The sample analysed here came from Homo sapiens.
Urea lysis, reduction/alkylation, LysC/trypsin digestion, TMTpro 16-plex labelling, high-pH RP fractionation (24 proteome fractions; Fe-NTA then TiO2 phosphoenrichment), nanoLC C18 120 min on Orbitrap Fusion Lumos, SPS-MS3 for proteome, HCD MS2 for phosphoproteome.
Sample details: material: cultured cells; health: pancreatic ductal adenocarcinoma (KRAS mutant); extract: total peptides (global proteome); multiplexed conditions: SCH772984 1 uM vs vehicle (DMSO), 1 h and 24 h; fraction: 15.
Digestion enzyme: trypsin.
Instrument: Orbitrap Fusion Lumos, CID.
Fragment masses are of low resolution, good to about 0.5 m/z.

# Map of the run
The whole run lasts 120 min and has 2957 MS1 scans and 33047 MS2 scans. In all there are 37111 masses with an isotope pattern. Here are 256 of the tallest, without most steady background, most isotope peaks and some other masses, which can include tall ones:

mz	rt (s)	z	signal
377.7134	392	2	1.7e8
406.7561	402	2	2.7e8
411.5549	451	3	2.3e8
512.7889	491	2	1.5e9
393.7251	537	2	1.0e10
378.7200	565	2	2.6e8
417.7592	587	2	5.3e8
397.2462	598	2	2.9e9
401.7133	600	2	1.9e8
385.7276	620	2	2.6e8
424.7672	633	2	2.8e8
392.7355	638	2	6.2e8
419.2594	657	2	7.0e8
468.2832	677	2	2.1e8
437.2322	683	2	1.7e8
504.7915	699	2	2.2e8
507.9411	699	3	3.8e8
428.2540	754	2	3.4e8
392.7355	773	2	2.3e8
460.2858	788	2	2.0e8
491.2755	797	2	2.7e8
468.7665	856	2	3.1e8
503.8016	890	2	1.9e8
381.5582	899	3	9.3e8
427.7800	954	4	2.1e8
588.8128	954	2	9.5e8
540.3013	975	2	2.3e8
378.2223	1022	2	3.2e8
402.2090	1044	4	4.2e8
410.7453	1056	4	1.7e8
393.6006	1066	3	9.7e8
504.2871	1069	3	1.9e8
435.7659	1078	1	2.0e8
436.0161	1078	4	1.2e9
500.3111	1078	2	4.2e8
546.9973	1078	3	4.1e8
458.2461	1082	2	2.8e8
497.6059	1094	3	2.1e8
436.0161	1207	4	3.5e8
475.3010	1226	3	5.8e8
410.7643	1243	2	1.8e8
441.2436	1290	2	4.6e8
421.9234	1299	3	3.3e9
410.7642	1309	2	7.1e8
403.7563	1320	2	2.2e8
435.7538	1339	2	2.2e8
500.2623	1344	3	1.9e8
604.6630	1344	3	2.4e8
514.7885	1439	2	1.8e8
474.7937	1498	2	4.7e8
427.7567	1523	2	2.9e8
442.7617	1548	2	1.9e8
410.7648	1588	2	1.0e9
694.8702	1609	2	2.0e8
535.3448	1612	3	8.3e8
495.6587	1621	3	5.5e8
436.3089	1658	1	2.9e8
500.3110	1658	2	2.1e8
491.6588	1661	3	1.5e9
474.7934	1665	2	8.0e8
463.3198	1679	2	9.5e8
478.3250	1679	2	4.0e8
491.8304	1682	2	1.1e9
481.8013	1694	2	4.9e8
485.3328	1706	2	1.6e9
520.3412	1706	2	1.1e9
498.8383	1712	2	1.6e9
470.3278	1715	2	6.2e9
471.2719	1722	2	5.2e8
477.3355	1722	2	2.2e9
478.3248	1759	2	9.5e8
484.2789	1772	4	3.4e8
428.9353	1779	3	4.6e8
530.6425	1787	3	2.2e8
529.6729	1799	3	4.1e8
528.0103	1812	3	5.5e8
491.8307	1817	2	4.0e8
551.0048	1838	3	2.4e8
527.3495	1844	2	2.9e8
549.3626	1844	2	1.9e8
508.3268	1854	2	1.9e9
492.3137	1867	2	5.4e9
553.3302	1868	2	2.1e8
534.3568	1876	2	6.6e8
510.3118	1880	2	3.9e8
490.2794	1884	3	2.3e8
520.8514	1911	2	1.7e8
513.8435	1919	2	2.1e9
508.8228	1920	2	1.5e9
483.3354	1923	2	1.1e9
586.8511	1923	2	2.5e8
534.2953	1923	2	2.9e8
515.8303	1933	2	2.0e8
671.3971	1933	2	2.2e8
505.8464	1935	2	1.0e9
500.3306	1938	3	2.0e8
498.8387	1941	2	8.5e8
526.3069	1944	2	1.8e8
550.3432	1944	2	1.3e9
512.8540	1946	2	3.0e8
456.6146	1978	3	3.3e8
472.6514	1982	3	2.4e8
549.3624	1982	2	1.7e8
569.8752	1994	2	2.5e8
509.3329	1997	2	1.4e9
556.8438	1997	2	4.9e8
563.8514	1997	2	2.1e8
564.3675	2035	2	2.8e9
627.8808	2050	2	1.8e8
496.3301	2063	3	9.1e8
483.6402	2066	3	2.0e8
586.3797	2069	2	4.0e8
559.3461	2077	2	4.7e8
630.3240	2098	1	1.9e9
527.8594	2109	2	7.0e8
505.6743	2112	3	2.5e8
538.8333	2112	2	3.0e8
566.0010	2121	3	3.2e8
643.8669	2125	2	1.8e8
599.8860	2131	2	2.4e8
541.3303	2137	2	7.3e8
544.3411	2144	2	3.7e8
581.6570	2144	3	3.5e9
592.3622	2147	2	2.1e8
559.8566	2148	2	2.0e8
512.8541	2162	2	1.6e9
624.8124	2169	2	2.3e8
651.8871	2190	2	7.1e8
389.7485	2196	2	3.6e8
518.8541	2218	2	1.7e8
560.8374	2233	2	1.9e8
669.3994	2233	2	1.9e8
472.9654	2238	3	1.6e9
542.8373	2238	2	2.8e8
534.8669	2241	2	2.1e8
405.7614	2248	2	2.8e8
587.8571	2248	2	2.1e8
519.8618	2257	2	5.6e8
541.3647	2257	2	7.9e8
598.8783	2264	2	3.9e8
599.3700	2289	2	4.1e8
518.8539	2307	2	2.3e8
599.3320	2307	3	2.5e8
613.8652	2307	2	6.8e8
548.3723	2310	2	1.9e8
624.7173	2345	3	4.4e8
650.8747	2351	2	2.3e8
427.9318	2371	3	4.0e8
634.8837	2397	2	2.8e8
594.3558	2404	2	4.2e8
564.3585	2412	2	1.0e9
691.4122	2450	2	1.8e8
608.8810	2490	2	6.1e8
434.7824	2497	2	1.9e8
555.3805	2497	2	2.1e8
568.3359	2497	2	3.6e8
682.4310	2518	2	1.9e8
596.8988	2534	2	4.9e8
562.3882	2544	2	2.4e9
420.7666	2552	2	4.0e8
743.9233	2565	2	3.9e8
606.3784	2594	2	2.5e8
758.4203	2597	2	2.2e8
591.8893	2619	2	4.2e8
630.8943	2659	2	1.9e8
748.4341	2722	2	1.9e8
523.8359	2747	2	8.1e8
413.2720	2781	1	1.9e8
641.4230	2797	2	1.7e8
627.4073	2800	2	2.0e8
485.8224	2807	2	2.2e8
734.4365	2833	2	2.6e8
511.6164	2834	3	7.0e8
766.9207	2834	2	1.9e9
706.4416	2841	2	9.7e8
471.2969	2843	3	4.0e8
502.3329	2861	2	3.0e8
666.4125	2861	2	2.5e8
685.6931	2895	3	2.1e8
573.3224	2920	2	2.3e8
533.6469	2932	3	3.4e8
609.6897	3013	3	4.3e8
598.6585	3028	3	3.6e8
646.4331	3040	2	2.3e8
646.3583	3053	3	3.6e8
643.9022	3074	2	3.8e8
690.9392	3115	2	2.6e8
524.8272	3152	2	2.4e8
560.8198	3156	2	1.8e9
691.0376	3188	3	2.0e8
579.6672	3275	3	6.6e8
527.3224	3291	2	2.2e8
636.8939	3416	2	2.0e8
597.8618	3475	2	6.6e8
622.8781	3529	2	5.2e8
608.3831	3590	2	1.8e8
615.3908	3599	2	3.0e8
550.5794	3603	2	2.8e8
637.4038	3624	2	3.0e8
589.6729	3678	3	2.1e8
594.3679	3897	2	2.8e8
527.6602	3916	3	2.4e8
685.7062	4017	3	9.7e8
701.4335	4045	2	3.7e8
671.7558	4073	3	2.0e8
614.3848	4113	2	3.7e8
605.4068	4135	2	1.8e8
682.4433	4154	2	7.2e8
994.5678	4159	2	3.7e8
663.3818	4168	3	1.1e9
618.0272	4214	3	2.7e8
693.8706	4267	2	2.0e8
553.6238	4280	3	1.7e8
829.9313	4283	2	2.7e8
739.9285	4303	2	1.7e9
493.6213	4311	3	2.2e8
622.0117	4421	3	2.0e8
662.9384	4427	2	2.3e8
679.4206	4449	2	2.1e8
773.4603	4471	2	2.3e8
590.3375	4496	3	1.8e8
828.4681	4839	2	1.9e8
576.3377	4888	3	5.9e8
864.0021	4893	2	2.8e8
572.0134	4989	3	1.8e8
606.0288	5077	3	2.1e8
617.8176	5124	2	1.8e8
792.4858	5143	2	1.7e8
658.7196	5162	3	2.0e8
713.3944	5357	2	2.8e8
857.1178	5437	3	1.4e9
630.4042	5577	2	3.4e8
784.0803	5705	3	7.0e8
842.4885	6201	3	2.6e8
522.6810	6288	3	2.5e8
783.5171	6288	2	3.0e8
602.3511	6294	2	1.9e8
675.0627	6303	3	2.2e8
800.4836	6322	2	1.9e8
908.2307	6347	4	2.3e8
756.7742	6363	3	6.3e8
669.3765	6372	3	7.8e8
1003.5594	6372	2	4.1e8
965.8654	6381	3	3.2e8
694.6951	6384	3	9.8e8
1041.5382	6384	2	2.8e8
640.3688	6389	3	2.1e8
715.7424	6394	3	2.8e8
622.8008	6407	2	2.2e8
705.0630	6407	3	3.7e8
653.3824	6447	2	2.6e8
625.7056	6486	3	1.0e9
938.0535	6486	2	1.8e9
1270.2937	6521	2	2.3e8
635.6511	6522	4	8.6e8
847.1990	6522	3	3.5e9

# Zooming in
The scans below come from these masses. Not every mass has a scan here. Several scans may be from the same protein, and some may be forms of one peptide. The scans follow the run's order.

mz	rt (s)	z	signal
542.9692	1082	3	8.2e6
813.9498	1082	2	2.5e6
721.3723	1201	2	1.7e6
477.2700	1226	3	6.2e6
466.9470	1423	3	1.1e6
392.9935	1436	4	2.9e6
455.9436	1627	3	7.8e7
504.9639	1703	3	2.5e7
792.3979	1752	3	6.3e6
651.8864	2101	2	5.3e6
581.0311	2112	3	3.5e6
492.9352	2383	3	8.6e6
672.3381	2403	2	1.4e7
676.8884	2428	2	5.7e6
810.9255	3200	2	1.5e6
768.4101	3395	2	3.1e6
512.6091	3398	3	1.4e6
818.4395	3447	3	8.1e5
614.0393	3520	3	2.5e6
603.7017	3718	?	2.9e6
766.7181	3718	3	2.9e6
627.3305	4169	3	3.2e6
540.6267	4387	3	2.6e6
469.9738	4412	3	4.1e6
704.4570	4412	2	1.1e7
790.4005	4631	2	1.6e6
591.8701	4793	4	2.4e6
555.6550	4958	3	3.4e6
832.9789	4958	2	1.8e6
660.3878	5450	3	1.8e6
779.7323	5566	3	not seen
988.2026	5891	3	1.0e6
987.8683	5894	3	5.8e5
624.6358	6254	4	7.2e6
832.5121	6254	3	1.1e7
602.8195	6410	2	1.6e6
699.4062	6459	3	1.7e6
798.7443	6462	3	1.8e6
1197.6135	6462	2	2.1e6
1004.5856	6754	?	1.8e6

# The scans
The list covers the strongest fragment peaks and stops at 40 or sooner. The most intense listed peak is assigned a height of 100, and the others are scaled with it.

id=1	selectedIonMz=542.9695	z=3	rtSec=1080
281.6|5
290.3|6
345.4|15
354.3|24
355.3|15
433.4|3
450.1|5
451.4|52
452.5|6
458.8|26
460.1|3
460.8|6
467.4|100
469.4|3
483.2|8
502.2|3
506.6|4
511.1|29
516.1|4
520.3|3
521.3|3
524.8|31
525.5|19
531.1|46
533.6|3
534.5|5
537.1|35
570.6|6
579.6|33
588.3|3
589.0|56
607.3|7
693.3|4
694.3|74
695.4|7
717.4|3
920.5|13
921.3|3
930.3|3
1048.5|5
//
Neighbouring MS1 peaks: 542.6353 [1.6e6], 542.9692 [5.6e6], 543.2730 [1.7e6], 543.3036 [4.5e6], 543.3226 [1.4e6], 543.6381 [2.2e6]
Rank 1: [TMTpro]-QSSSPEQQK[TMTpro]
Conf.: near certain, 99%
Runners-up: none in contention
Source protein: [F-actin]-monooxygenase MICAL1 (MICAL1, Q8TDZ2)
Fragment matches:
290.3 → y2++
354.3 → y3++
451.4 → y1
452.5 → y1 isotope
460.8 → b6++
467.4 → y5++
511.1 → y6++
520.3 → b2
524.8 → b7++
537.1 → precursor-H2O+++
579.6 → y2 or b8-H2O++
589.0 → b8++
607.3 → b3
694.3 → b4
695.4 → b4 isotope
920.5 → b6
921.3 → b6 isotope
1048.5 → b7

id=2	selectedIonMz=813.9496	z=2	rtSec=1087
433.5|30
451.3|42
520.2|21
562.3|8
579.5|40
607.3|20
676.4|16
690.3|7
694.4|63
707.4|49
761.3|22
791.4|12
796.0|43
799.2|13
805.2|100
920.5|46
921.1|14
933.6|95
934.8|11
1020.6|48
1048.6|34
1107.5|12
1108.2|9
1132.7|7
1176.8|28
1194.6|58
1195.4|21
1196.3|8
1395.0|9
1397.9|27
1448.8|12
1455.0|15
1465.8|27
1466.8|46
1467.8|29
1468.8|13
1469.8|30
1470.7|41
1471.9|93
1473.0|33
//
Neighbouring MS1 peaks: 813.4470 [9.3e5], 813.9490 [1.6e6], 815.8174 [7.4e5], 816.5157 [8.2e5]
The same neutral mass as scan 1, at another charge and at about the same time. Recurring here: scan 1's b2, b3, b4, b6, b7 and y1.
Rank 1: [TMTpro]-QSSSPEQQK[TMTpro]
Conf.: near certain, 99%
Runners-up: none in contention
Source protein: [F-actin]-monooxygenase MICAL1 (MICAL1, Q8TDZ2)
Fragment matches:
433.5 → b1
451.3 → y1
520.2 → b2
562.3 → y2-NH3
579.5 → y2 or a3
607.3 → b3
676.4 → b4-H2O
690.3 → y3-NH3
694.4 → b4
707.4 → y3
791.4 → b5
805.2 → precursor-H2O++
920.5 → b6
933.6 → y5
1020.6 → y6
1048.6 → b7
1107.5 → y7
1176.8 → b8 or y8-H2O
1194.6 → y8
1195.4 → y8 isotope

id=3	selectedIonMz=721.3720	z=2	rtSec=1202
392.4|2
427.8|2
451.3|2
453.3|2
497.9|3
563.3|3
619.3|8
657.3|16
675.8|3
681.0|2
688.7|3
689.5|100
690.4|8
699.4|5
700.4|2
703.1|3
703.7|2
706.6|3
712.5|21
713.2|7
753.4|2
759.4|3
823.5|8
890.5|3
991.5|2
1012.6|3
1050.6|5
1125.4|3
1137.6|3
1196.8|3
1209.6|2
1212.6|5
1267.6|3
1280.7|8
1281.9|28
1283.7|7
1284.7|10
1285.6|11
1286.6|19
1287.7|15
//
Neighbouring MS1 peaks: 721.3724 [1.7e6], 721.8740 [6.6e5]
Rank 1: [TMTpro]-SC[Carbamidomethyl]SNTSALAAR
Conf.: near certain, 99%
Runners-up: none in contention
Source protein: Lysine-specific demethylase 6A (KDM6A, O15550)
Fragment matches:
392.4 → b1
689.5 → y7
690.4 → y7 isotope
712.5 → precursor-H2O++
753.4 → b4
890.5 → y9
1012.6 → b7
1050.6 → y10
1196.8 → b9
1267.6 → b10

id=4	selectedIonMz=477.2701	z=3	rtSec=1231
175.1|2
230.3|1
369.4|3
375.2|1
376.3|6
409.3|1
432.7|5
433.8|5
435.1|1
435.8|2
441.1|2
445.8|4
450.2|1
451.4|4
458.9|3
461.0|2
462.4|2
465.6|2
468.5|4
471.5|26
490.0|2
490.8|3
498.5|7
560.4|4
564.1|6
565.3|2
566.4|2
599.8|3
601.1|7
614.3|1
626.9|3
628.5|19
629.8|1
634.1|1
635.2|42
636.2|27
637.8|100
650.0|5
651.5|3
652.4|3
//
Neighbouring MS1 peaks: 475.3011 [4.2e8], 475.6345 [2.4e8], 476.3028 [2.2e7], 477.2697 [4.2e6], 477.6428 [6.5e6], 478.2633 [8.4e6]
Rank 1: [TMTpro]-C[Carbamidomethyl]TANDLK[TMTpro]
Conf.: very likely, 90%
Runners-up: none in contention
Source protein: DNA ligase 3 (LIG3, P49916)
Fragment matches:
376.3 → b4++
451.4 → y1
471.5 → precursor-H2O+++

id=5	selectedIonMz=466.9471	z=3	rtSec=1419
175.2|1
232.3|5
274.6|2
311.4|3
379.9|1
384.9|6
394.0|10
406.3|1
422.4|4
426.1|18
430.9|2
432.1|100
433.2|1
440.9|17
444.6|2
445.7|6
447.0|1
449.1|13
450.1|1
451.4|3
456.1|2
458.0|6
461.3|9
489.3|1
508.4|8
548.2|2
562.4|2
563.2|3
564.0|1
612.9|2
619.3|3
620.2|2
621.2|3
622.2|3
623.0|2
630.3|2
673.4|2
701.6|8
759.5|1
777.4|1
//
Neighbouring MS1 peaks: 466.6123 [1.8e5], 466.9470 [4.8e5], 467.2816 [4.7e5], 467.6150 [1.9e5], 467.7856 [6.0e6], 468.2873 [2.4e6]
Rank 1: [TMTpro]-M[Oxidation]GLTQPK[TMTpro]
Conf.: very likely, 90%
Runners-up: none in contention
Source protein: ATPase family gene 2 protein homolog B (AFG2B, Q9BVQ7)
Fragment matches:
426.1 → b5++
445.7 → y5++
548.2 → y2

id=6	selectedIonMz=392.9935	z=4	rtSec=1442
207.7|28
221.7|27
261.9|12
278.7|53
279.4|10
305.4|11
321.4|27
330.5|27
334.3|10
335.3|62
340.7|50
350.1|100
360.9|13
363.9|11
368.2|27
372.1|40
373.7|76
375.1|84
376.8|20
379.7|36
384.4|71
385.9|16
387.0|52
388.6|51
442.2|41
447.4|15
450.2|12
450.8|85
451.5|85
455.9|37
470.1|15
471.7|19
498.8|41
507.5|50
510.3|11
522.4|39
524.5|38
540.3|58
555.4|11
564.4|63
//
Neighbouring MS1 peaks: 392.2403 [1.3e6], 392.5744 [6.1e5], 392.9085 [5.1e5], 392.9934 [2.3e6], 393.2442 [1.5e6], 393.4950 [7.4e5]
Rank 1: [TMTpro]-HNLIQHAK[TMTpro]
Conf.: near certain, 99%
Runners-up: none in contention
Source protein: Uncharacterized protein C3orf38 (C3orf38, Q5JPI3)
Fragment matches:
221.7 → b1++
261.9 → y2++
278.7 → b2++
330.5 → y3++
335.3 → b3++
376.8 → y7+++
388.6 → precursor-H2O++++
442.2 → b1
450.8 → y5++
455.9 → b5++
507.5 → y6++
522.4 → y2
524.5 → b6++
564.4 → y7++

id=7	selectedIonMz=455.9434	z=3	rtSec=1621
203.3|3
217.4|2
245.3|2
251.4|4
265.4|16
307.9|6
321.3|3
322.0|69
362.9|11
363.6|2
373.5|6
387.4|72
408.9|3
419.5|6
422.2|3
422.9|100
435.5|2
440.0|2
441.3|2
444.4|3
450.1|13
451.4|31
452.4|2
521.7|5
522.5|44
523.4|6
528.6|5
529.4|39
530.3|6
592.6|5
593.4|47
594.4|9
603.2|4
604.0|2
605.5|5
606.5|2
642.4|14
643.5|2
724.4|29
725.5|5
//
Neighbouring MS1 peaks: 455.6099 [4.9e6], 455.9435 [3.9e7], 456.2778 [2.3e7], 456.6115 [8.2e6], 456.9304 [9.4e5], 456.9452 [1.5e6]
Rank 1: [TMTpro]-SHIMAAK[TMTpro]
Conf.: near certain, 99%
Runners-up: none in contention
Source protein: T-complex protein 1 subunit epsilon (CCT5, P48643)
Fragment matches:
265.4 → b2++
322.0 → b3++
362.9 → y4++
387.4 → b4++
419.5 → y5++
422.9 → b5++
450.1 → precursor-H2O+++
451.4 → y1
452.4 → y1 isotope
522.5 → y2
523.4 → y2 isotope
529.4 → b2
530.3 → b2 isotope
593.4 → y3
594.4 → y3 isotope
642.4 → b3
643.5 → b3 isotope
724.4 → y4
725.5 → y4 isotope

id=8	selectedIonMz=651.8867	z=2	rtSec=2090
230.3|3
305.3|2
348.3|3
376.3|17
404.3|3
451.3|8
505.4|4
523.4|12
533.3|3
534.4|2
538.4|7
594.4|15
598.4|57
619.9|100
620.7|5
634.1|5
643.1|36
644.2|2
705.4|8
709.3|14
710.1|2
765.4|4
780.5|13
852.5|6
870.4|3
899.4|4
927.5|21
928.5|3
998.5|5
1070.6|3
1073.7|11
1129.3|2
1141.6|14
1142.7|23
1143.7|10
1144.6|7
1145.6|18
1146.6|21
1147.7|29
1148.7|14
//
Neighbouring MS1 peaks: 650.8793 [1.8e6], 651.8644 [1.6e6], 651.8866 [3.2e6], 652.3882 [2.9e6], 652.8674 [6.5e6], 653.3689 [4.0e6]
Rank 1: [TMTpro]-AFAGNSK[TMTpro]
Conf.: near certain, 98%
Runners-up: none in contention
Source protein: Exosome complex component 10 (EXOSC10, Q01780)
Fragment matches:
348.3 → a1
376.3 → b1
451.3 → y1
505.4 → b2-H2O
523.4 → b2
538.4 → y2
594.4 → b3
643.1 → precursor-H2O++
709.3 → y4
710.1 → y4 isotope
765.4 → b5
780.5 → y5
852.5 → b6
927.5 → y6
928.5 → y6 isotope

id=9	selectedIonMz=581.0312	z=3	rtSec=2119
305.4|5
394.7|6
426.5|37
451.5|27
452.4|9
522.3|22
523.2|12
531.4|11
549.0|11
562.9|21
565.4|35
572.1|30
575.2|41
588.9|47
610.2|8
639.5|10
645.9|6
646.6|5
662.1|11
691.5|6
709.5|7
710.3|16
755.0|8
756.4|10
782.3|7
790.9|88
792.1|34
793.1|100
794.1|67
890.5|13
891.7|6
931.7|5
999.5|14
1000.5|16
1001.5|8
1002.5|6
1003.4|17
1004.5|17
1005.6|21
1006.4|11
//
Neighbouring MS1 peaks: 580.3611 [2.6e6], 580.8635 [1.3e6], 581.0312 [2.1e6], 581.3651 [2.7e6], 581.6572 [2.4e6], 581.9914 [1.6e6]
Rank 1: [TMTpro]-NK[TMTpro]PLDNK[TMTpro]
Conf.: near certain, 99%
Runners-up: none in contention
Source protein: E3 ubiquitin-protein ligase RBBP6 (RBBP6, Q7Z6E9)
Fragment matches:
426.5 → b2++
451.5 → y1
452.4 → y1 isotope
522.3 → b4-H2O++
531.4 → b4++
565.4 → y2
575.2 → precursor-H2O+++
588.9 → b5++
645.9 → b6++
662.1 → y6++
890.5 → y5
931.7 → b3-NH3

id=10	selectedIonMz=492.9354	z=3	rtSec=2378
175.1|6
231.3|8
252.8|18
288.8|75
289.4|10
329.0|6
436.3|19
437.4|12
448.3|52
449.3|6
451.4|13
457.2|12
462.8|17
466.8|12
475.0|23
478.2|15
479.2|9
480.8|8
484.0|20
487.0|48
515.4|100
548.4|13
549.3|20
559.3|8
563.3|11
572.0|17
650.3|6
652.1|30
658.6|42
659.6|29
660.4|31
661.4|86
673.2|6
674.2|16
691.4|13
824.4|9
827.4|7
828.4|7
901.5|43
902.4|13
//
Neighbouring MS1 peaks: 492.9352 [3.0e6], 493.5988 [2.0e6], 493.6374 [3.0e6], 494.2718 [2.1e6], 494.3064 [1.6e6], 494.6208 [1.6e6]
Rank 1: [TMTpro]-RDPLQDIC[Carbamidomethyl]R
Conf.: near certain, 99%
Runners-up: none in contention
Source protein: Glucose 1,6-bisphosphate synthase (PGM2L1, Q6PCE3)
Fragment matches:
175.1 → y1
231.3 → b1++
288.8 → b2++
448.3 → y3
449.3 → y3 isotope
451.4 → y7++
487.0 → precursor-H2O+++
515.4 → b6++
548.4 → a2
559.3 → b2-NH3
563.3 → y4
572.0 → b7++
652.1 → b8++
691.4 → y5
901.5 → y7
902.4 → y7 isotope

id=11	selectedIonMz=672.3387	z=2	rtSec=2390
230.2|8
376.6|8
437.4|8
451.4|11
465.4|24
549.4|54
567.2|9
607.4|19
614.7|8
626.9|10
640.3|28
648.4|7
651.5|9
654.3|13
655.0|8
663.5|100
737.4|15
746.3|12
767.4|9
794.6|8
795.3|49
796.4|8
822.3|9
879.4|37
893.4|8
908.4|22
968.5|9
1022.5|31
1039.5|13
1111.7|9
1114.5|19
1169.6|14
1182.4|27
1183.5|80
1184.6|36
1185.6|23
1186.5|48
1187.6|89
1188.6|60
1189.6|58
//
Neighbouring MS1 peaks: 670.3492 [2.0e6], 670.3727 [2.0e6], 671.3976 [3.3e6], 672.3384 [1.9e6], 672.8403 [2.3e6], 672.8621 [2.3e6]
Rank 1: [TMTpro]-C[Carbamidomethyl]GGSELNFR
Conf.: near certain, 99%
Runners-up: none in contention
Source protein: WD repeat-containing protein 75 (WDR75, Q8IWA0)
Fragment matches:
437.4 → a1
465.4 → b1
549.4 → y4
648.4 → b4-H2O
663.5 → precursor-H2O++
767.4 → a5
795.3 → b5
796.4 → b5 isotope
822.3 → y7
879.4 → y8
908.4 → b6
1022.5 → b7
1169.6 → b8

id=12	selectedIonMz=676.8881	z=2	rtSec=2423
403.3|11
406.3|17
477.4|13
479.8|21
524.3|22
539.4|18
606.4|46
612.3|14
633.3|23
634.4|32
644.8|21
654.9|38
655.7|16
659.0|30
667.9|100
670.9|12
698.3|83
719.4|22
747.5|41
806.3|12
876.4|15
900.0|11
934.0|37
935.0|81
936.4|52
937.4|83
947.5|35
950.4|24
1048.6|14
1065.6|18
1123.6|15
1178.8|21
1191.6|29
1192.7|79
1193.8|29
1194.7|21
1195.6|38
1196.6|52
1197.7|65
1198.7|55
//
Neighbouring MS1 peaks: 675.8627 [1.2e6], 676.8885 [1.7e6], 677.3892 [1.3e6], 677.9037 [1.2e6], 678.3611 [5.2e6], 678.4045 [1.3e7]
Rank 1: [TMTpro]-TAEISSTALR
Conf.: near certain, 99%
Runners-up: none in contention
Source protein: Inositol hexakisphosphate and diphosphoinositol-pentakisphosphate kinase 2 (PPIP5K2, O43314)
Fragment matches:
406.3 → b1
477.4 → b2
606.4 → b3
634.4 → y6
667.9 → precursor-H2O++
719.4 → b4
747.5 → y7
876.4 → y8
947.5 → y9
1065.6 → b8
1178.8 → b9

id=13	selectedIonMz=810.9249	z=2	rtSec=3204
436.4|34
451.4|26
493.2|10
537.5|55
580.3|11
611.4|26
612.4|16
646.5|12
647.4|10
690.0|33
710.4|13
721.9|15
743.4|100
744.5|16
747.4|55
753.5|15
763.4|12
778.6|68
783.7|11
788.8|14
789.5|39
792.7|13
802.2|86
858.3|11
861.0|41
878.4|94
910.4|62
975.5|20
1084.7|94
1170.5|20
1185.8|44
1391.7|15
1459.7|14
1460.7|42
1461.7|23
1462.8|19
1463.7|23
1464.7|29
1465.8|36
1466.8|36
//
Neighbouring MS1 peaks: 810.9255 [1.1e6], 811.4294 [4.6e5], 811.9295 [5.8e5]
Rank 1: [TMTpro]-MTPEDYEK[TMTpro]
Conf.: near certain, 99%
Runners-up: none in contention
Source protein: NmrA-like family domain-containing protein 1 (NMRAL1, Q9HBL8)
Fragment matches:
436.4 → b1
451.4 → y1
537.5 → b2
580.3 → y2
743.4 → y3
744.5 → y3 isotope
763.4 → b4
802.2 → precursor-H2O++
858.3 → y4
878.4 → b5
1084.7 → y6
1170.5 → b7
1185.8 → y7

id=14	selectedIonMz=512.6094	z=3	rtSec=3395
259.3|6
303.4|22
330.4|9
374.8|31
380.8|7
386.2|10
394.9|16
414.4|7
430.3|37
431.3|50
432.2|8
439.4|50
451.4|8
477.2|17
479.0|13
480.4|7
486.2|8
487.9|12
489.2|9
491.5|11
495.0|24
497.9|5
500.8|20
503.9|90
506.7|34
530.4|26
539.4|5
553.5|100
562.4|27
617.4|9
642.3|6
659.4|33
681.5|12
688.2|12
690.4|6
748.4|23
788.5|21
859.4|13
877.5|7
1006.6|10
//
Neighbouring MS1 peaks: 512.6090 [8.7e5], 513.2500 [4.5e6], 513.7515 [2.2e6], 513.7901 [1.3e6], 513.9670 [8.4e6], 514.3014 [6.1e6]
Rank 1: [TMTpro]-VSAWEEVQQR
Conf.: near certain, 99%
Runners-up: none in contention
Source protein: Brefeldin A-inhibited guanine nucleotide-exchange protein 1 (ARFGEF1, Q9Y6D6)
Fragment matches:
303.4 → y2
330.4 → y5++
374.8 → b4++
394.9 → y6++
414.4 → y3-NH3
430.3 → b5-H2O++
431.3 → y3
432.2 → y3 isotope
439.4 → b5++
479.0 → y7-H2O++
487.9 → y7++
491.5 → b2
495.0 → b6-H2O++
503.9 → b6++
506.7 → precursor-H2O+++
530.4 → y4
553.5 → b7++
562.4 → b3
617.4 → b8++
642.3 → y5-NH3
659.4 → y5
681.5 → b9++
748.4 → b4
788.5 → y6
877.5 → b5
1006.6 → b6

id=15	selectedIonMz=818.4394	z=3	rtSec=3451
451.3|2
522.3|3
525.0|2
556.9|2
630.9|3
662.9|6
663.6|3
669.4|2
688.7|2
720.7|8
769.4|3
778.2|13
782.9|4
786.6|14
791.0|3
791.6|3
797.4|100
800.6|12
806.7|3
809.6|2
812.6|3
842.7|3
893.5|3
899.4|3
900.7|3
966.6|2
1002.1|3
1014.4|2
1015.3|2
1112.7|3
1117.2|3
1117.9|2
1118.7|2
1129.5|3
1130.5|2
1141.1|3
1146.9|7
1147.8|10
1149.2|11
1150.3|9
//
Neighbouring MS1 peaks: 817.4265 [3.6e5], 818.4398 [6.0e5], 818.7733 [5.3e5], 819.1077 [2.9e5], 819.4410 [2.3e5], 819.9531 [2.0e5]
Rank 1: [TMTpro]-EVM[Oxidation]K[TMTpro]PDDDETFAK[TMTpro]
Conf.: near certain, 99%
Runners-up: none in contention
Source protein: Supervillin (SVIL, O95425)
Fragment matches:
451.3 → y1
522.3 → y2
669.4 → y3
720.7 → b7++
778.2 → b8++
842.7 → b9++
899.4 → y5
1014.4 → y6
1112.7 → b4
1129.5 → y7
1130.5 → y7 isotope

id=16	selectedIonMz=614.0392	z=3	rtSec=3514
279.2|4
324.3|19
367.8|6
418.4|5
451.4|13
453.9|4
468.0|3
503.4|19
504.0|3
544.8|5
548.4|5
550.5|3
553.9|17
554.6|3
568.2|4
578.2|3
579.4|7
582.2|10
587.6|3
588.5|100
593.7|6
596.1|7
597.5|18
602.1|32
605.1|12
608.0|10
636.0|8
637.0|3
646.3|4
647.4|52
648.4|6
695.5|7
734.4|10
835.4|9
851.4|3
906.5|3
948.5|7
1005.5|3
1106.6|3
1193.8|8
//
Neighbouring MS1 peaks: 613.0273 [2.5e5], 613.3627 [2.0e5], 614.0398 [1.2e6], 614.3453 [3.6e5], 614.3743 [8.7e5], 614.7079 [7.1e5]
Rank 1: [TMTpro]-LTTTGQVTSPVK[TMTpro]
Conf.: near certain, 99%
Runners-up: none in contention
Source protein: DNA ligase 3 (LIG3, P49916)
Fragment matches:
324.3 → y3++
367.8 → y4++
451.4 → y1
453.9 → b6++
468.0 → y6++
503.4 → b7++
544.8 → b8-H2O++
550.5 → y2
553.9 → b8++
588.5 → b9-H2O++
597.5 → b9++
602.1 → y9-H2O++
608.0 → precursor-H2O+++
647.4 → y3
648.4 → y3 isotope
695.5 → b11++
734.4 → y4
835.4 → y5
906.5 → b6
1005.5 → b7
1106.6 → b8
1193.8 → b9

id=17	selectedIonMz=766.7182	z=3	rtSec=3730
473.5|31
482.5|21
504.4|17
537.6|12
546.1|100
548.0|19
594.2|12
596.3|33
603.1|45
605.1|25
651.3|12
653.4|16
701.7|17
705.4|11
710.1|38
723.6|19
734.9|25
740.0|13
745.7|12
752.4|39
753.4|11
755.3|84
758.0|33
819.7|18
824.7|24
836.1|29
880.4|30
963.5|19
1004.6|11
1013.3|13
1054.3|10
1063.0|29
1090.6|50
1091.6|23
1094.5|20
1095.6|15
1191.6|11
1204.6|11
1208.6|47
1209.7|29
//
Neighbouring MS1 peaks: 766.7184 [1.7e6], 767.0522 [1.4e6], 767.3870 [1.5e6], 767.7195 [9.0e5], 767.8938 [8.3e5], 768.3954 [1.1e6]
Rank 1: [TMTpro]-ALSENSGMNPIQTM[Oxidation]TEVR
Conf.: near certain, 99%
Runners-up: none in contention
Source protein: T-complex protein 1 subunit epsilon (CCT5, P48643)
Fragment matches:
504.4 → y4
546.1 → y9++
603.1 → y10++
605.1 → b9++
651.3 → y5
653.4 → b10++
705.4 → b4
710.1 → b11++
752.4 → y6
753.4 → y6 isotope
824.7 → b13++
880.4 → y7
963.5 → b7
1013.3 → b16++
1063.0 → b17++
1090.6 → y9
1091.6 → y9 isotope
1094.5 → b8
1095.6 → b8 isotope
1191.6 → b9-NH3
1204.6 → y10
1208.6 → b9
1209.7 → b9 isotope

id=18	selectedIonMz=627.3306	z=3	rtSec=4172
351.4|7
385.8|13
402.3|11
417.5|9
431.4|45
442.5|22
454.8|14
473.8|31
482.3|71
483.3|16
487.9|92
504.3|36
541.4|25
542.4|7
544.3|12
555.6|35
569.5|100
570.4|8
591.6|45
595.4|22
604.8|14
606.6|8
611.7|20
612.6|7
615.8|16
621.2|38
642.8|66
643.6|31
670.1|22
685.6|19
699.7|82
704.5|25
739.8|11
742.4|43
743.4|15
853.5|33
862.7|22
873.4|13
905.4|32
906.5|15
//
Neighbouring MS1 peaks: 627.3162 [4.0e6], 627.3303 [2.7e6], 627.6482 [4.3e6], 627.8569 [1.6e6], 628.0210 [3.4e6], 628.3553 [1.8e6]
Rank 1: [TMTpro]-C[Carbamidomethyl]IAQMVNSQAANIR
Conf.: very likely, 90%
Runners-up: none in contention
Source protein: Brefeldin A-inhibited guanine nucleotide-exchange protein 1 (ARFGEF1, Q9Y6D6) (or a close relative)
Fragment matches:
402.3 → y3
544.3 → y5
604.8 → b8++
704.5 → b10++
739.8 → b11++
853.5 → b13++
873.4 → y8

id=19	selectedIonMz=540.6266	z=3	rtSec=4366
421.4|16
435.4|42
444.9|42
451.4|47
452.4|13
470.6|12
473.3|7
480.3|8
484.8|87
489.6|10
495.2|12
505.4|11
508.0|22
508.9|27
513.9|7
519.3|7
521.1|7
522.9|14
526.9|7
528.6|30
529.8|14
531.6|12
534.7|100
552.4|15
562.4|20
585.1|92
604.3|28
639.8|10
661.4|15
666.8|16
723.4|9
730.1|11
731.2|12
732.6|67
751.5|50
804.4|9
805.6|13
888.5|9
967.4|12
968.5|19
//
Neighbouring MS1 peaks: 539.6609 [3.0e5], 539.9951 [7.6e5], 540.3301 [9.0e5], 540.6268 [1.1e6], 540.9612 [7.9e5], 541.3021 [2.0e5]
Rank 1: [TMTpro]-GAEVAHFMNALR
Conf.: near certain, 99%
Runners-up: none in contention
Source protein: 5'-nucleotidase (NT5E, P21589)
Fragment matches:
435.4 → b6++
444.9 → y7++
473.3 → y4
480.3 → y8++
508.9 → b7++
529.8 → y9++
534.7 → precursor-H2O+++
562.4 → b3
604.3 → y5
661.4 → b4
666.8 → b10++
723.4 → b11++
732.6 → b5
751.5 → y6
888.5 → y7

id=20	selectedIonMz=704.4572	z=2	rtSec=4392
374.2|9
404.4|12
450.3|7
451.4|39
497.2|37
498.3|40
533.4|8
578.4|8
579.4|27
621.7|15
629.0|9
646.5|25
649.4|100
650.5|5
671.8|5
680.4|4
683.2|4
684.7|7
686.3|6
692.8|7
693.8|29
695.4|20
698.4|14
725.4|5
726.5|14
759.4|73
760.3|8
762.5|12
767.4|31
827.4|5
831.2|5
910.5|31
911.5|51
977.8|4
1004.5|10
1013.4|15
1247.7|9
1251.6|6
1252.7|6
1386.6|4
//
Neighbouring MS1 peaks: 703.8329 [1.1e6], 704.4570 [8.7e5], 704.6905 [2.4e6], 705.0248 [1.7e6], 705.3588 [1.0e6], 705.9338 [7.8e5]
Rank 1: [TMTpro]-VELIPTK[TMTpro]
Conf.: very likely, 95%
Runners-up: none in contention
Source protein: Tyrosine-protein phosphatase non-receptor type 14 (PTPN14, Q15678)
Fragment matches:
404.4 → b1
451.4 → y1
533.4 → b2
646.5 → b3
649.4 → y3
650.5 → y3 isotope
695.4 → precursor-H2O++
759.4 → b4
760.3 → b4 isotope
762.5 → y4
1004.5 → y6

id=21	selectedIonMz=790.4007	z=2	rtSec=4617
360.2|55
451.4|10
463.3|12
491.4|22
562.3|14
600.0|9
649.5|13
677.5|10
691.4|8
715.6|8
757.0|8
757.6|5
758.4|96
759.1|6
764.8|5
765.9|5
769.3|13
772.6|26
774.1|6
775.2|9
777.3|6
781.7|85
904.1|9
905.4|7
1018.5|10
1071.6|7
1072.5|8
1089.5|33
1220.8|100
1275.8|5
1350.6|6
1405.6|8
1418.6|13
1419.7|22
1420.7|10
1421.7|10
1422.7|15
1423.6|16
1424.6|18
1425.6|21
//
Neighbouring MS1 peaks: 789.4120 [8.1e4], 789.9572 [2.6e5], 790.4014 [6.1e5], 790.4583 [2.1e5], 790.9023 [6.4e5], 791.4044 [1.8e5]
Rank 1: [TMTpro]-WWNNLSDGQR
Conf.: near certain, 99%
Runners-up: none in contention
Source protein: Presenilin-associated rhomboid-like protein, mitochondrial (PARL, Q9H300)
Fragment matches:
360.2 → y3
463.3 → a1
491.4 → b1
562.3 → y5
649.5 → a2
677.5 → b2
781.7 → precursor-H2O++
905.4 → b4
1018.5 → b5
1071.6 → y9-H2O
1072.5 → y9-NH3
1089.5 → y9
1220.8 → b7
1405.6 → b9

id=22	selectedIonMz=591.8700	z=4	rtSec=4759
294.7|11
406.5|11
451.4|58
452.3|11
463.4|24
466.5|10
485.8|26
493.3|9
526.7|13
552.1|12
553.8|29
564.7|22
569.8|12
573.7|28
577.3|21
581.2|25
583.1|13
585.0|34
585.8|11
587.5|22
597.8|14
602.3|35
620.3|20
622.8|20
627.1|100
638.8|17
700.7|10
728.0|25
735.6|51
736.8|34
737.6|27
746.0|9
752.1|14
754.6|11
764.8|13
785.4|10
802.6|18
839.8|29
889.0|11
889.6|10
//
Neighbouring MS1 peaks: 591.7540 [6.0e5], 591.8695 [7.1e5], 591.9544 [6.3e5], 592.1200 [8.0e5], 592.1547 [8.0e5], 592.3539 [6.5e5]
Rank 1: [TMTpro]-TGK[TMTpro]PLPFGTLGVHK[TMTpro]
Conf.: near certain, 98%
Runners-up: none in contention
Source protein: DNA ligase 3 (LIG3, P49916)
Fragment matches:
294.7 → y2++
451.4 → y1
452.3 → y1 isotope
463.4 → b2
587.5 → precursor-H2O++++
602.3 → b6++
735.6 → y11++
754.6 → b9++
839.8 → b11++
889.0 → b12++

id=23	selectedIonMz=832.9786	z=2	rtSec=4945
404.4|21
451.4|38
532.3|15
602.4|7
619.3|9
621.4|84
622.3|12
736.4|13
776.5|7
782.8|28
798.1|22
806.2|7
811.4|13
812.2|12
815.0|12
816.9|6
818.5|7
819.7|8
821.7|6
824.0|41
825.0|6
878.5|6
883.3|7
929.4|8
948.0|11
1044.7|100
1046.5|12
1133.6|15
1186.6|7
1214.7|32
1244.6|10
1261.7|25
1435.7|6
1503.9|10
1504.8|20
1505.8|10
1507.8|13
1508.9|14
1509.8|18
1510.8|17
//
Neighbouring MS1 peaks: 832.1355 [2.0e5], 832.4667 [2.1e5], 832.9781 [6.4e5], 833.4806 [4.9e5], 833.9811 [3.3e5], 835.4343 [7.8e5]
Rank 1: [TMTpro]-VQSYFDGIK[TMTpro]
Conf.: near certain, 99%
Runners-up: none in contention
Source protein: Presenilin-associated rhomboid-like protein, mitochondrial (PARL, Q9H300)
Fragment matches:
404.4 → b1
451.4 → y1
532.3 → b2
602.4 → b3-NH3
619.3 → b3
621.4 → y3
622.3 → y3 isotope
736.4 → y4
824.0 → precursor-H2O++
883.3 → y5
929.4 → b5
1044.7 → b6
1046.5 → y6
1133.6 → y7
1186.6 → a8
1214.7 → b8
1244.6 → y8-NH3
1261.7 → y8

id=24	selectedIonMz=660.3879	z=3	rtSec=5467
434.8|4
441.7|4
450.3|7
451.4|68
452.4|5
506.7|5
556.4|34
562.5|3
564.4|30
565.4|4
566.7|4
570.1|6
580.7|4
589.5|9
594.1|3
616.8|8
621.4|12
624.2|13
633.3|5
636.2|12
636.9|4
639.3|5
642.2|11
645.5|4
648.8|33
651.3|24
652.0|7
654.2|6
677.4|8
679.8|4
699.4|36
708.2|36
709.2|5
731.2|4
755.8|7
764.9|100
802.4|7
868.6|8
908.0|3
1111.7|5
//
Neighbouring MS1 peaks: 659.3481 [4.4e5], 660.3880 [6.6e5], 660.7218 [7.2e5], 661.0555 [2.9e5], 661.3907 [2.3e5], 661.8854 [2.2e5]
Rank 1: [TMTpro]-SPLEAPLVC[Carbamidomethyl]SGLK[TMTpro]
Conf.: near certain, 99%
Runners-up: none in contention
Source protein: Sentrin-specific protease 5 (SENP5, Q96HI0)
Fragment matches:
434.8 → y5++
450.3 → b6++
451.4 → y1
452.4 → y1 isotope
556.4 → b8++
564.4 → y2
565.4 → y2 isotope
589.5 → y8++
621.4 → y3
636.2 → b9++
699.4 → b11-H2O++
708.2 → b11++
764.9 → b12++
802.4 → b5
868.6 → y5
1111.7 → b8

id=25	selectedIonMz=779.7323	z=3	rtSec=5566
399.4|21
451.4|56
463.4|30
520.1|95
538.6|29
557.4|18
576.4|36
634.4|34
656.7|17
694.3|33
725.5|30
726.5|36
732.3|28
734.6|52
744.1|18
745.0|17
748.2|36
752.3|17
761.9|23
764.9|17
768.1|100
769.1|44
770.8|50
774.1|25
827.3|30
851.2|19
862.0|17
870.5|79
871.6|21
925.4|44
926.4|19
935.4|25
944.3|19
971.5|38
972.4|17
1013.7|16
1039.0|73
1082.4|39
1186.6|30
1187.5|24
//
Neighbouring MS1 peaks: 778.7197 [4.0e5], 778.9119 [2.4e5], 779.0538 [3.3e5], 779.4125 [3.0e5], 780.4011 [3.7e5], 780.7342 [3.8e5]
Rank 1: [TMTpro]-ESLYQLLSQTSPENMHR
Conf.: near certain, 99%
Runners-up: none in contention
Source protein: [F-actin]-monooxygenase MICAL1 (MICAL1, Q8TDZ2)
Fragment matches:
399.4 → b4++
463.4 → b5++
557.4 → y4
634.4 → b3
725.5 → b10-H2O++
734.6 → b10++
770.8 → y13++
774.1 → precursor-H2O+++
870.5 → y7
871.6 → y7 isotope
925.4 → b5
926.4 → b5 isotope
971.5 → y8
972.4 → y8 isotope
1013.7 → b15++
1082.4 → b16++
1186.6 → y10
1187.5 → y10 isotope

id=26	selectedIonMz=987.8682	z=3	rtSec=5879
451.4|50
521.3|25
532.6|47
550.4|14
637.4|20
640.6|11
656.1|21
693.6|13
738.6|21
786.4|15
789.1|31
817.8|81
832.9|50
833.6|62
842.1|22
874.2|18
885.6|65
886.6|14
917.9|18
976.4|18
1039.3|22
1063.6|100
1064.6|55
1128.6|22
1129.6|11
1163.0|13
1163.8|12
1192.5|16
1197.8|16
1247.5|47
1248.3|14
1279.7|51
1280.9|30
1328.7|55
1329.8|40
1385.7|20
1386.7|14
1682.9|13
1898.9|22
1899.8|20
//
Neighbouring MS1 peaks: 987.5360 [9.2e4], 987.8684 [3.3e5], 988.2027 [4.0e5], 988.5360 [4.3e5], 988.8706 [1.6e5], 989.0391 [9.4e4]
Rank 1: [TMTpro]-TDPPAVN[Deamidated]GASLGPSISEPDLTSVK[TMTpro]
Conf.: likely, 80%
Runners-up: none in contention
Source protein: Tyrosine-protein phosphatase non-receptor type 14 (PTPN14, Q15678), if the peptide is right
Fragment matches:
451.4 → y1
521.3 → b2
532.6 → y7++
550.4 → y2
637.4 → y3
640.6 → y9++
693.6 → b12++
738.6 → y4
786.4 → b5
789.1 → y12++
817.8 → y13++
832.9 → b15-H2O++
842.1 → b15++
874.2 → y14++
885.6 → b6 or b16++
917.9 → y15++
1039.3 → y18++
1063.6 → y7
1064.6 → y7 isotope
1128.6 → b9
1129.6 → b9 isotope
1163.0 → b21++
1197.8 → b22-H2O++
1247.5 → b23-H2O++
1279.7 → y9
1280.9 → y9 isotope
1328.7 → b11
1329.8 → b11 isotope
1385.7 → b12
1386.7 → b12 isotope
1682.9 → b15
1898.9 → b17
1899.8 → b17 isotope

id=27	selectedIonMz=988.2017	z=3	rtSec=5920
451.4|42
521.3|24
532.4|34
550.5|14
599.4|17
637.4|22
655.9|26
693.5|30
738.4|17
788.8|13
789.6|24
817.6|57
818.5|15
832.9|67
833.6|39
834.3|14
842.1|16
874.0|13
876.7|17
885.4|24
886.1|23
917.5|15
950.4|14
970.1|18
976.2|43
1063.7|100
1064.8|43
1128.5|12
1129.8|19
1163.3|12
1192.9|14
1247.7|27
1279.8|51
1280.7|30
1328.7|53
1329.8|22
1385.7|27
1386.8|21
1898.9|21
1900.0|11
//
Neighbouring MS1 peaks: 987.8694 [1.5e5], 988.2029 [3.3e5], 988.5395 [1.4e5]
Rank 1: [TMTpro]-TDPPAVN[Deamidated]GASLGPSISEPDLTSVK[TMTpro] picked at isotope +1
Conf.: very likely, 90%
Runners-up: none in contention
Source protein: Tyrosine-protein phosphatase non-receptor type 14 (PTPN14, Q15678)
Fragment matches:
451.4 → y1
521.3 → b2
532.4 → y2-H2O or y7++
550.5 → y2
637.4 → y3
693.5 → b12++
738.4 → y4
788.8 → y12++
817.6 → y13++
832.9 → b15-H2O++
842.1 → b15++
874.0 → y14++
876.7 → b16-H2O++
885.4 → b16++ or b6
917.5 → y15++
950.4 → b17++
1063.7 → y7
1064.8 → y7 isotope
1128.5 → b9
1163.3 → b21++
1192.9 → y8
1279.8 → y9
1280.7 → y9 isotope
1328.7 → b11
1329.8 → b11 isotope
1385.7 → b12
1386.8 → b12 isotope
1898.9 → b17
1900.0 → b17 isotope

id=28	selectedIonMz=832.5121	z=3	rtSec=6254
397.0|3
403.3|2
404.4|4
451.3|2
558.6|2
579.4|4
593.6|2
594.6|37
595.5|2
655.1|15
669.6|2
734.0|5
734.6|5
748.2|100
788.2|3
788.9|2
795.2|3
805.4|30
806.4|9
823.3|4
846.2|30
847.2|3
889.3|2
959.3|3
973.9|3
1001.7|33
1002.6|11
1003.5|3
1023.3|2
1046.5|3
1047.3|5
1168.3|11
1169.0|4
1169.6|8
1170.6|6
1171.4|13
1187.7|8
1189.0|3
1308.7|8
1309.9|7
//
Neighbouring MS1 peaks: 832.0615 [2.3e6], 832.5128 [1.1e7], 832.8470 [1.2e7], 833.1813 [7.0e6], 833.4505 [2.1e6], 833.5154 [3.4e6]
Rank 1: [TMTpro]-VFGFK[TMTpro]PPIPVPEQK[TMTpro]
Conf.: very likely, 90%
Runners-up: none in contention
Source protein: Glucose 1,6-bisphosphate synthase (PGM2L1, Q6PCE3)
Fragment matches:
403.3 → y4++
404.4 → b1
451.3 → y1
579.4 → y2
594.6 → b5++
655.1 → y9++
748.2 → b8++
805.4 → y4
806.4 → y4 isotope
846.2 → b10++
959.3 → b12++
1001.7 → y6
1002.6 → y6 isotope
1023.3 → b13++
1046.5 → y13++
1169.6 → b5-H2O
1170.6 → b5-H2O isotope
1187.7 → b5
1308.7 → y9
1309.9 → y9 isotope

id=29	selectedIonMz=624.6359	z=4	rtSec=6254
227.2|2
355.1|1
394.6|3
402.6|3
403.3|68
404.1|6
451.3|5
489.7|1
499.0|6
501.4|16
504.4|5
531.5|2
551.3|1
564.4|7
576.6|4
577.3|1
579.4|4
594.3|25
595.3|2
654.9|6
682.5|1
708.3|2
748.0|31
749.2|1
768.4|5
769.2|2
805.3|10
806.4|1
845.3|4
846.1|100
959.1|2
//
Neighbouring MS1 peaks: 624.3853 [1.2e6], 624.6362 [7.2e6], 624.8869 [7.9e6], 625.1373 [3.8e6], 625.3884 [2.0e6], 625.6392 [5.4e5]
The same neutral mass as scan 28, at another charge and at about the same time. Shared peaks include that scan's b8++, b10++, b12++, y1, y2, y4, y4++ and y9++.
Rank 1: [TMTpro]-VFGFK[TMTpro]PPIPVPEQK[TMTpro]
Conf.: near certain, 99%
Runners-up: none in contention
Source protein: Glucose 1,6-bisphosphate synthase (PGM2L1, Q6PCE3)
Fragment matches:
403.3 → y4++
451.3 → y1
501.4 → y6++
579.4 → y2
594.3 → b5++
654.9 → y9++
708.3 → y3
748.0 → b8++
805.3 → y4
806.4 → y4 isotope
846.1 → b10++
959.1 → b12++

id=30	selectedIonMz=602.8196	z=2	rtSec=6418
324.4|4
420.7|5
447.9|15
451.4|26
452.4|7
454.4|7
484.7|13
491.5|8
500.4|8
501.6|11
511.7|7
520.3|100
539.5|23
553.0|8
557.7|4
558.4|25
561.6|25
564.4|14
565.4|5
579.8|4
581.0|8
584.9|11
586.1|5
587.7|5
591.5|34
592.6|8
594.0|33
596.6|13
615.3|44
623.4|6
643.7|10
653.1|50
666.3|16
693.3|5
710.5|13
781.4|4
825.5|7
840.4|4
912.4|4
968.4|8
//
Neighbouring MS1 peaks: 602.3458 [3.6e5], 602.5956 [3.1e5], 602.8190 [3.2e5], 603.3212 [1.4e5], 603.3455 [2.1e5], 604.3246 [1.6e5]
Rank 1: [TMTpro]-SFPGFQAF
Conf.: likely, 80%
Runners-up: none in contention
Source protein: Exosome complex component 10 (EXOSC10, Q01780), if the peptide is right
Fragment matches:
539.5 → b2
594.0 → precursor-H2O++
666.3 → y6
693.3 → b4
840.4 → b5
968.4 → b6

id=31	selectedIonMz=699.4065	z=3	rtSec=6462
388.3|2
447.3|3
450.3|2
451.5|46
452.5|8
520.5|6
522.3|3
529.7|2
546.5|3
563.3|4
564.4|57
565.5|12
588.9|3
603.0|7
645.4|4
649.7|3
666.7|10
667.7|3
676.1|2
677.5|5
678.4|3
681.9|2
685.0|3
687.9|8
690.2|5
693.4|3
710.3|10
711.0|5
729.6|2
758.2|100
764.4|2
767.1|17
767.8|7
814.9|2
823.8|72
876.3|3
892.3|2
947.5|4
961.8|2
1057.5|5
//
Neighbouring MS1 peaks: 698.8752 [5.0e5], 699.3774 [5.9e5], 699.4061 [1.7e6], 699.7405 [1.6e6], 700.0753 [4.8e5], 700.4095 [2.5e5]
Rank 1: [TMTpro]-IYNQSFFQSLLK[TMTpro]
Conf.: near certain, 99%
Runners-up: none in contention
Source protein: [F-actin]-monooxygenase MICAL1 (MICAL1, Q8TDZ2)
Fragment matches:
451.5 → y1
452.5 → y1 isotope
564.4 → y2
565.5 → y2 isotope
603.0 → b7++
666.7 → b8++
677.5 → y3
710.3 → b9++
758.2 → b10-H2O++ or y10++
767.1 → b10++
823.8 → b11++
1057.5 → b6

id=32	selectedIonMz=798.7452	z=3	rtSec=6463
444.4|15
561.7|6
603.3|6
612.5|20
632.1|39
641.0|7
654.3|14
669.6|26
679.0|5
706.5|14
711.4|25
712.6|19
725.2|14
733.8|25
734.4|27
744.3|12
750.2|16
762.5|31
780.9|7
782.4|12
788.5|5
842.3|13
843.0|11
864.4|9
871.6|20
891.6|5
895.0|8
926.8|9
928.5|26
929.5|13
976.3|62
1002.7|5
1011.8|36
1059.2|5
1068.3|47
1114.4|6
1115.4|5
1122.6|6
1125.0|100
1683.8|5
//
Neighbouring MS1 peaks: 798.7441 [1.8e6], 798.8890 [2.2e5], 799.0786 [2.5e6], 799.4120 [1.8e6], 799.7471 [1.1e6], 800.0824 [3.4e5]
Rank 1: [TMTpro]-FTTPIEETGGEGC[Carbamidomethyl]PAVALIQ
Conf.: very likely, 90%
Runners-up: none in contention
Source protein: Tumor necrosis factor receptor superfamily member 12A (TNFRSF12A, Q9NP84)
Fragment matches:
444.4 → y4
561.7 → b7++
612.5 → b8++
641.0 → b9++
654.3 → b3
669.6 → b10++
711.4 → y7
733.8 → b11++
762.5 → b12++
842.3 → b13++
864.4 → b5
871.6 → y8
926.8 → b15++
928.5 → y9
929.5 → y9 isotope
976.3 → b16++
1002.7 → b17-H2O++
1011.8 → b17++
1059.2 → b18-H2O++
1068.3 → b18++
1114.4 → y11
1122.6 → b7
1125.0 → b19++
1683.8 → b13

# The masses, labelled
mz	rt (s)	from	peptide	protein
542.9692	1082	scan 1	[TMTpro]-QSSSPEQQK[TMTpro]	MICAL1
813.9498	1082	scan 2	[TMTpro]-QSSSPEQQK[TMTpro]	MICAL1
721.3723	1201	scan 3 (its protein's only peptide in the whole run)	[TMTpro]-SC[Carbamidomethyl]SNTSALAAR	KDM6A (rests on one peptide)
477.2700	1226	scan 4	[TMTpro]-C[Carbamidomethyl]TANDLK[TMTpro]	LIG3
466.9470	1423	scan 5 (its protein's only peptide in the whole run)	[TMTpro]-M[Oxidation]GLTQPK[TMTpro]	AFG2B (rests on one peptide)
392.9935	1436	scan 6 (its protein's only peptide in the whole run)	[TMTpro]-HNLIQHAK[TMTpro]	C3orf38 (rests on one peptide)
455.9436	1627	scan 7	[TMTpro]-SHIMAAK[TMTpro]	CCT5
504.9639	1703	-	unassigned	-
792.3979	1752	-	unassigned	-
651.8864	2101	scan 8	[TMTpro]-AFAGNSK[TMTpro]	EXOSC10
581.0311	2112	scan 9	[TMTpro]-NK[TMTpro]PLDNK[TMTpro]	RBBP6
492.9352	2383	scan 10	[TMTpro]-RDPLQDIC[Carbamidomethyl]R	PGM2L1
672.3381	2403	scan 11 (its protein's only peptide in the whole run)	[TMTpro]-C[Carbamidomethyl]GGSELNFR	WDR75 (rests on one peptide)
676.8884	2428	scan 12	[TMTpro]-TAEISSTALR	PPIP5K2
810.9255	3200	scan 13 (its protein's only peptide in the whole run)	[TMTpro]-MTPEDYEK[TMTpro]	NMRAL1 (rests on one peptide)
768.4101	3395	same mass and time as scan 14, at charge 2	[TMTpro]-VSAWEEVQQR	ARFGEF1
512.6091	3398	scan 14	[TMTpro]-VSAWEEVQQR	ARFGEF1
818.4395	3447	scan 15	[TMTpro]-EVM[Oxidation]K[TMTpro]PDDDETFAK[TMTpro]	SVIL
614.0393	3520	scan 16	[TMTpro]-LTTTGQVTSPVK[TMTpro]	LIG3
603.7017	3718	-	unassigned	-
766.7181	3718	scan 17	[TMTpro]-ALSENSGMNPIQTM[Oxidation]TEVR	CCT5
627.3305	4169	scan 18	[TMTpro]-C[Carbamidomethyl]IAQMVNSQAANIR	ARFGEF1 (or a close relative)
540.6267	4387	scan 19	[TMTpro]-GAEVAHFMNALR	NT5E
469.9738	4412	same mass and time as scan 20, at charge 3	[TMTpro]-VELIPTK[TMTpro]	PTPN14
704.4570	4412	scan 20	[TMTpro]-VELIPTK[TMTpro]	PTPN14
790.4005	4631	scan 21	[TMTpro]-WWNNLSDGQR	PARL
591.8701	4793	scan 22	[TMTpro]-TGK[TMTpro]PLPFGTLGVHK[TMTpro]	LIG3
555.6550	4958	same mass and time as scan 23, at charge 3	[TMTpro]-VQSYFDGIK[TMTpro]	PARL
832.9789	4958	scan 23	[TMTpro]-VQSYFDGIK[TMTpro]	PARL
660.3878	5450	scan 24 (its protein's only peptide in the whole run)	[TMTpro]-SPLEAPLVC[Carbamidomethyl]SGLK[TMTpro]	SENP5 (rests on one peptide)
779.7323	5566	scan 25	[TMTpro]-ESLYQLLSQTSPENMHR	MICAL1
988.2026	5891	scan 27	[TMTpro]-TDPPAVN[Deamidated]GASLGPSISEPDLTSVK[TMTpro] picked at isotope +1	PTPN14
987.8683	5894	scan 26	[TMTpro]-TDPPAVN[Deamidated]GASLGPSISEPDLTSVK[TMTpro] (uncertain)	PTPN14, if the peptide is right
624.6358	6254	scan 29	[TMTpro]-VFGFK[TMTpro]PPIPVPEQK[TMTpro]	PGM2L1
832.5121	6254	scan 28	[TMTpro]-VFGFK[TMTpro]PPIPVPEQK[TMTpro]	PGM2L1
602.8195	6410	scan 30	[TMTpro]-SFPGFQAF (uncertain)	EXOSC10, if the peptide is right
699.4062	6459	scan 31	[TMTpro]-IYNQSFFQSLLK[TMTpro]	MICAL1
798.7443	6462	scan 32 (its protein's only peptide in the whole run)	[TMTpro]-FTTPIEETGGEGC[Carbamidomethyl]PAVALIQ	TNFRSF12A (rests on one peptide)
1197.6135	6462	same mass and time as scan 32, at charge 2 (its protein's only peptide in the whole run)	[TMTpro]-FTTPIEETGGEGC[Carbamidomethyl]PAVALIQ	TNFRSF12A (rests on one peptide)
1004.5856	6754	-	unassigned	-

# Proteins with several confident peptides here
- Scans 1, 2, 25 and 31: 3 peptides of [F-actin]-monooxygenase MICAL1 (MICAL1, Q8TDZ2). These scans cover residues 264-275, 437-453 and 959-967 of its 1067 residues.
- Scans 4, 16 and 22: 3 peptides of DNA ligase 3 (LIG3, P49916). These scans cover residues 202-213, 404-410 and 568-581 of its 1009 residues.
- Scans 7 and 17: 2 peptides of T-complex protein 1 subunit epsilon (CCT5, P48643). These scans cover residues 36-42 and 461-478 of its 541 residues.
- Scans 10, 28 and 29: 2 peptides of Glucose 1,6-bisphosphate synthase (PGM2L1, Q6PCE3). These scans cover residues 229-237 and 279-292 of its 622 residues.
- Scans 14 and 18: 2 peptides of Brefeldin A-inhibited guanine nucleotide-exchange protein 1 (ARFGEF1, Q9Y6D6). These scans cover residues 1259-1272 and 1744-1753 of its 1849 residues. 1 of the peptides could also come from a close relative.
- Scans 20 and 27: 2 peptides of Tyrosine-protein phosphatase non-receptor type 14 (PTPN14, Q15678). These scans cover residues 794-817 and 950-956 of its 1187 residues. Scan 26 may belong here too.
- Scans 21 and 23: 2 peptides of Presenilin-associated rhomboid-like protein, mitochondrial (PARL, Q9H300). These scans cover residues 128-136 and 158-167 of its 379 residues.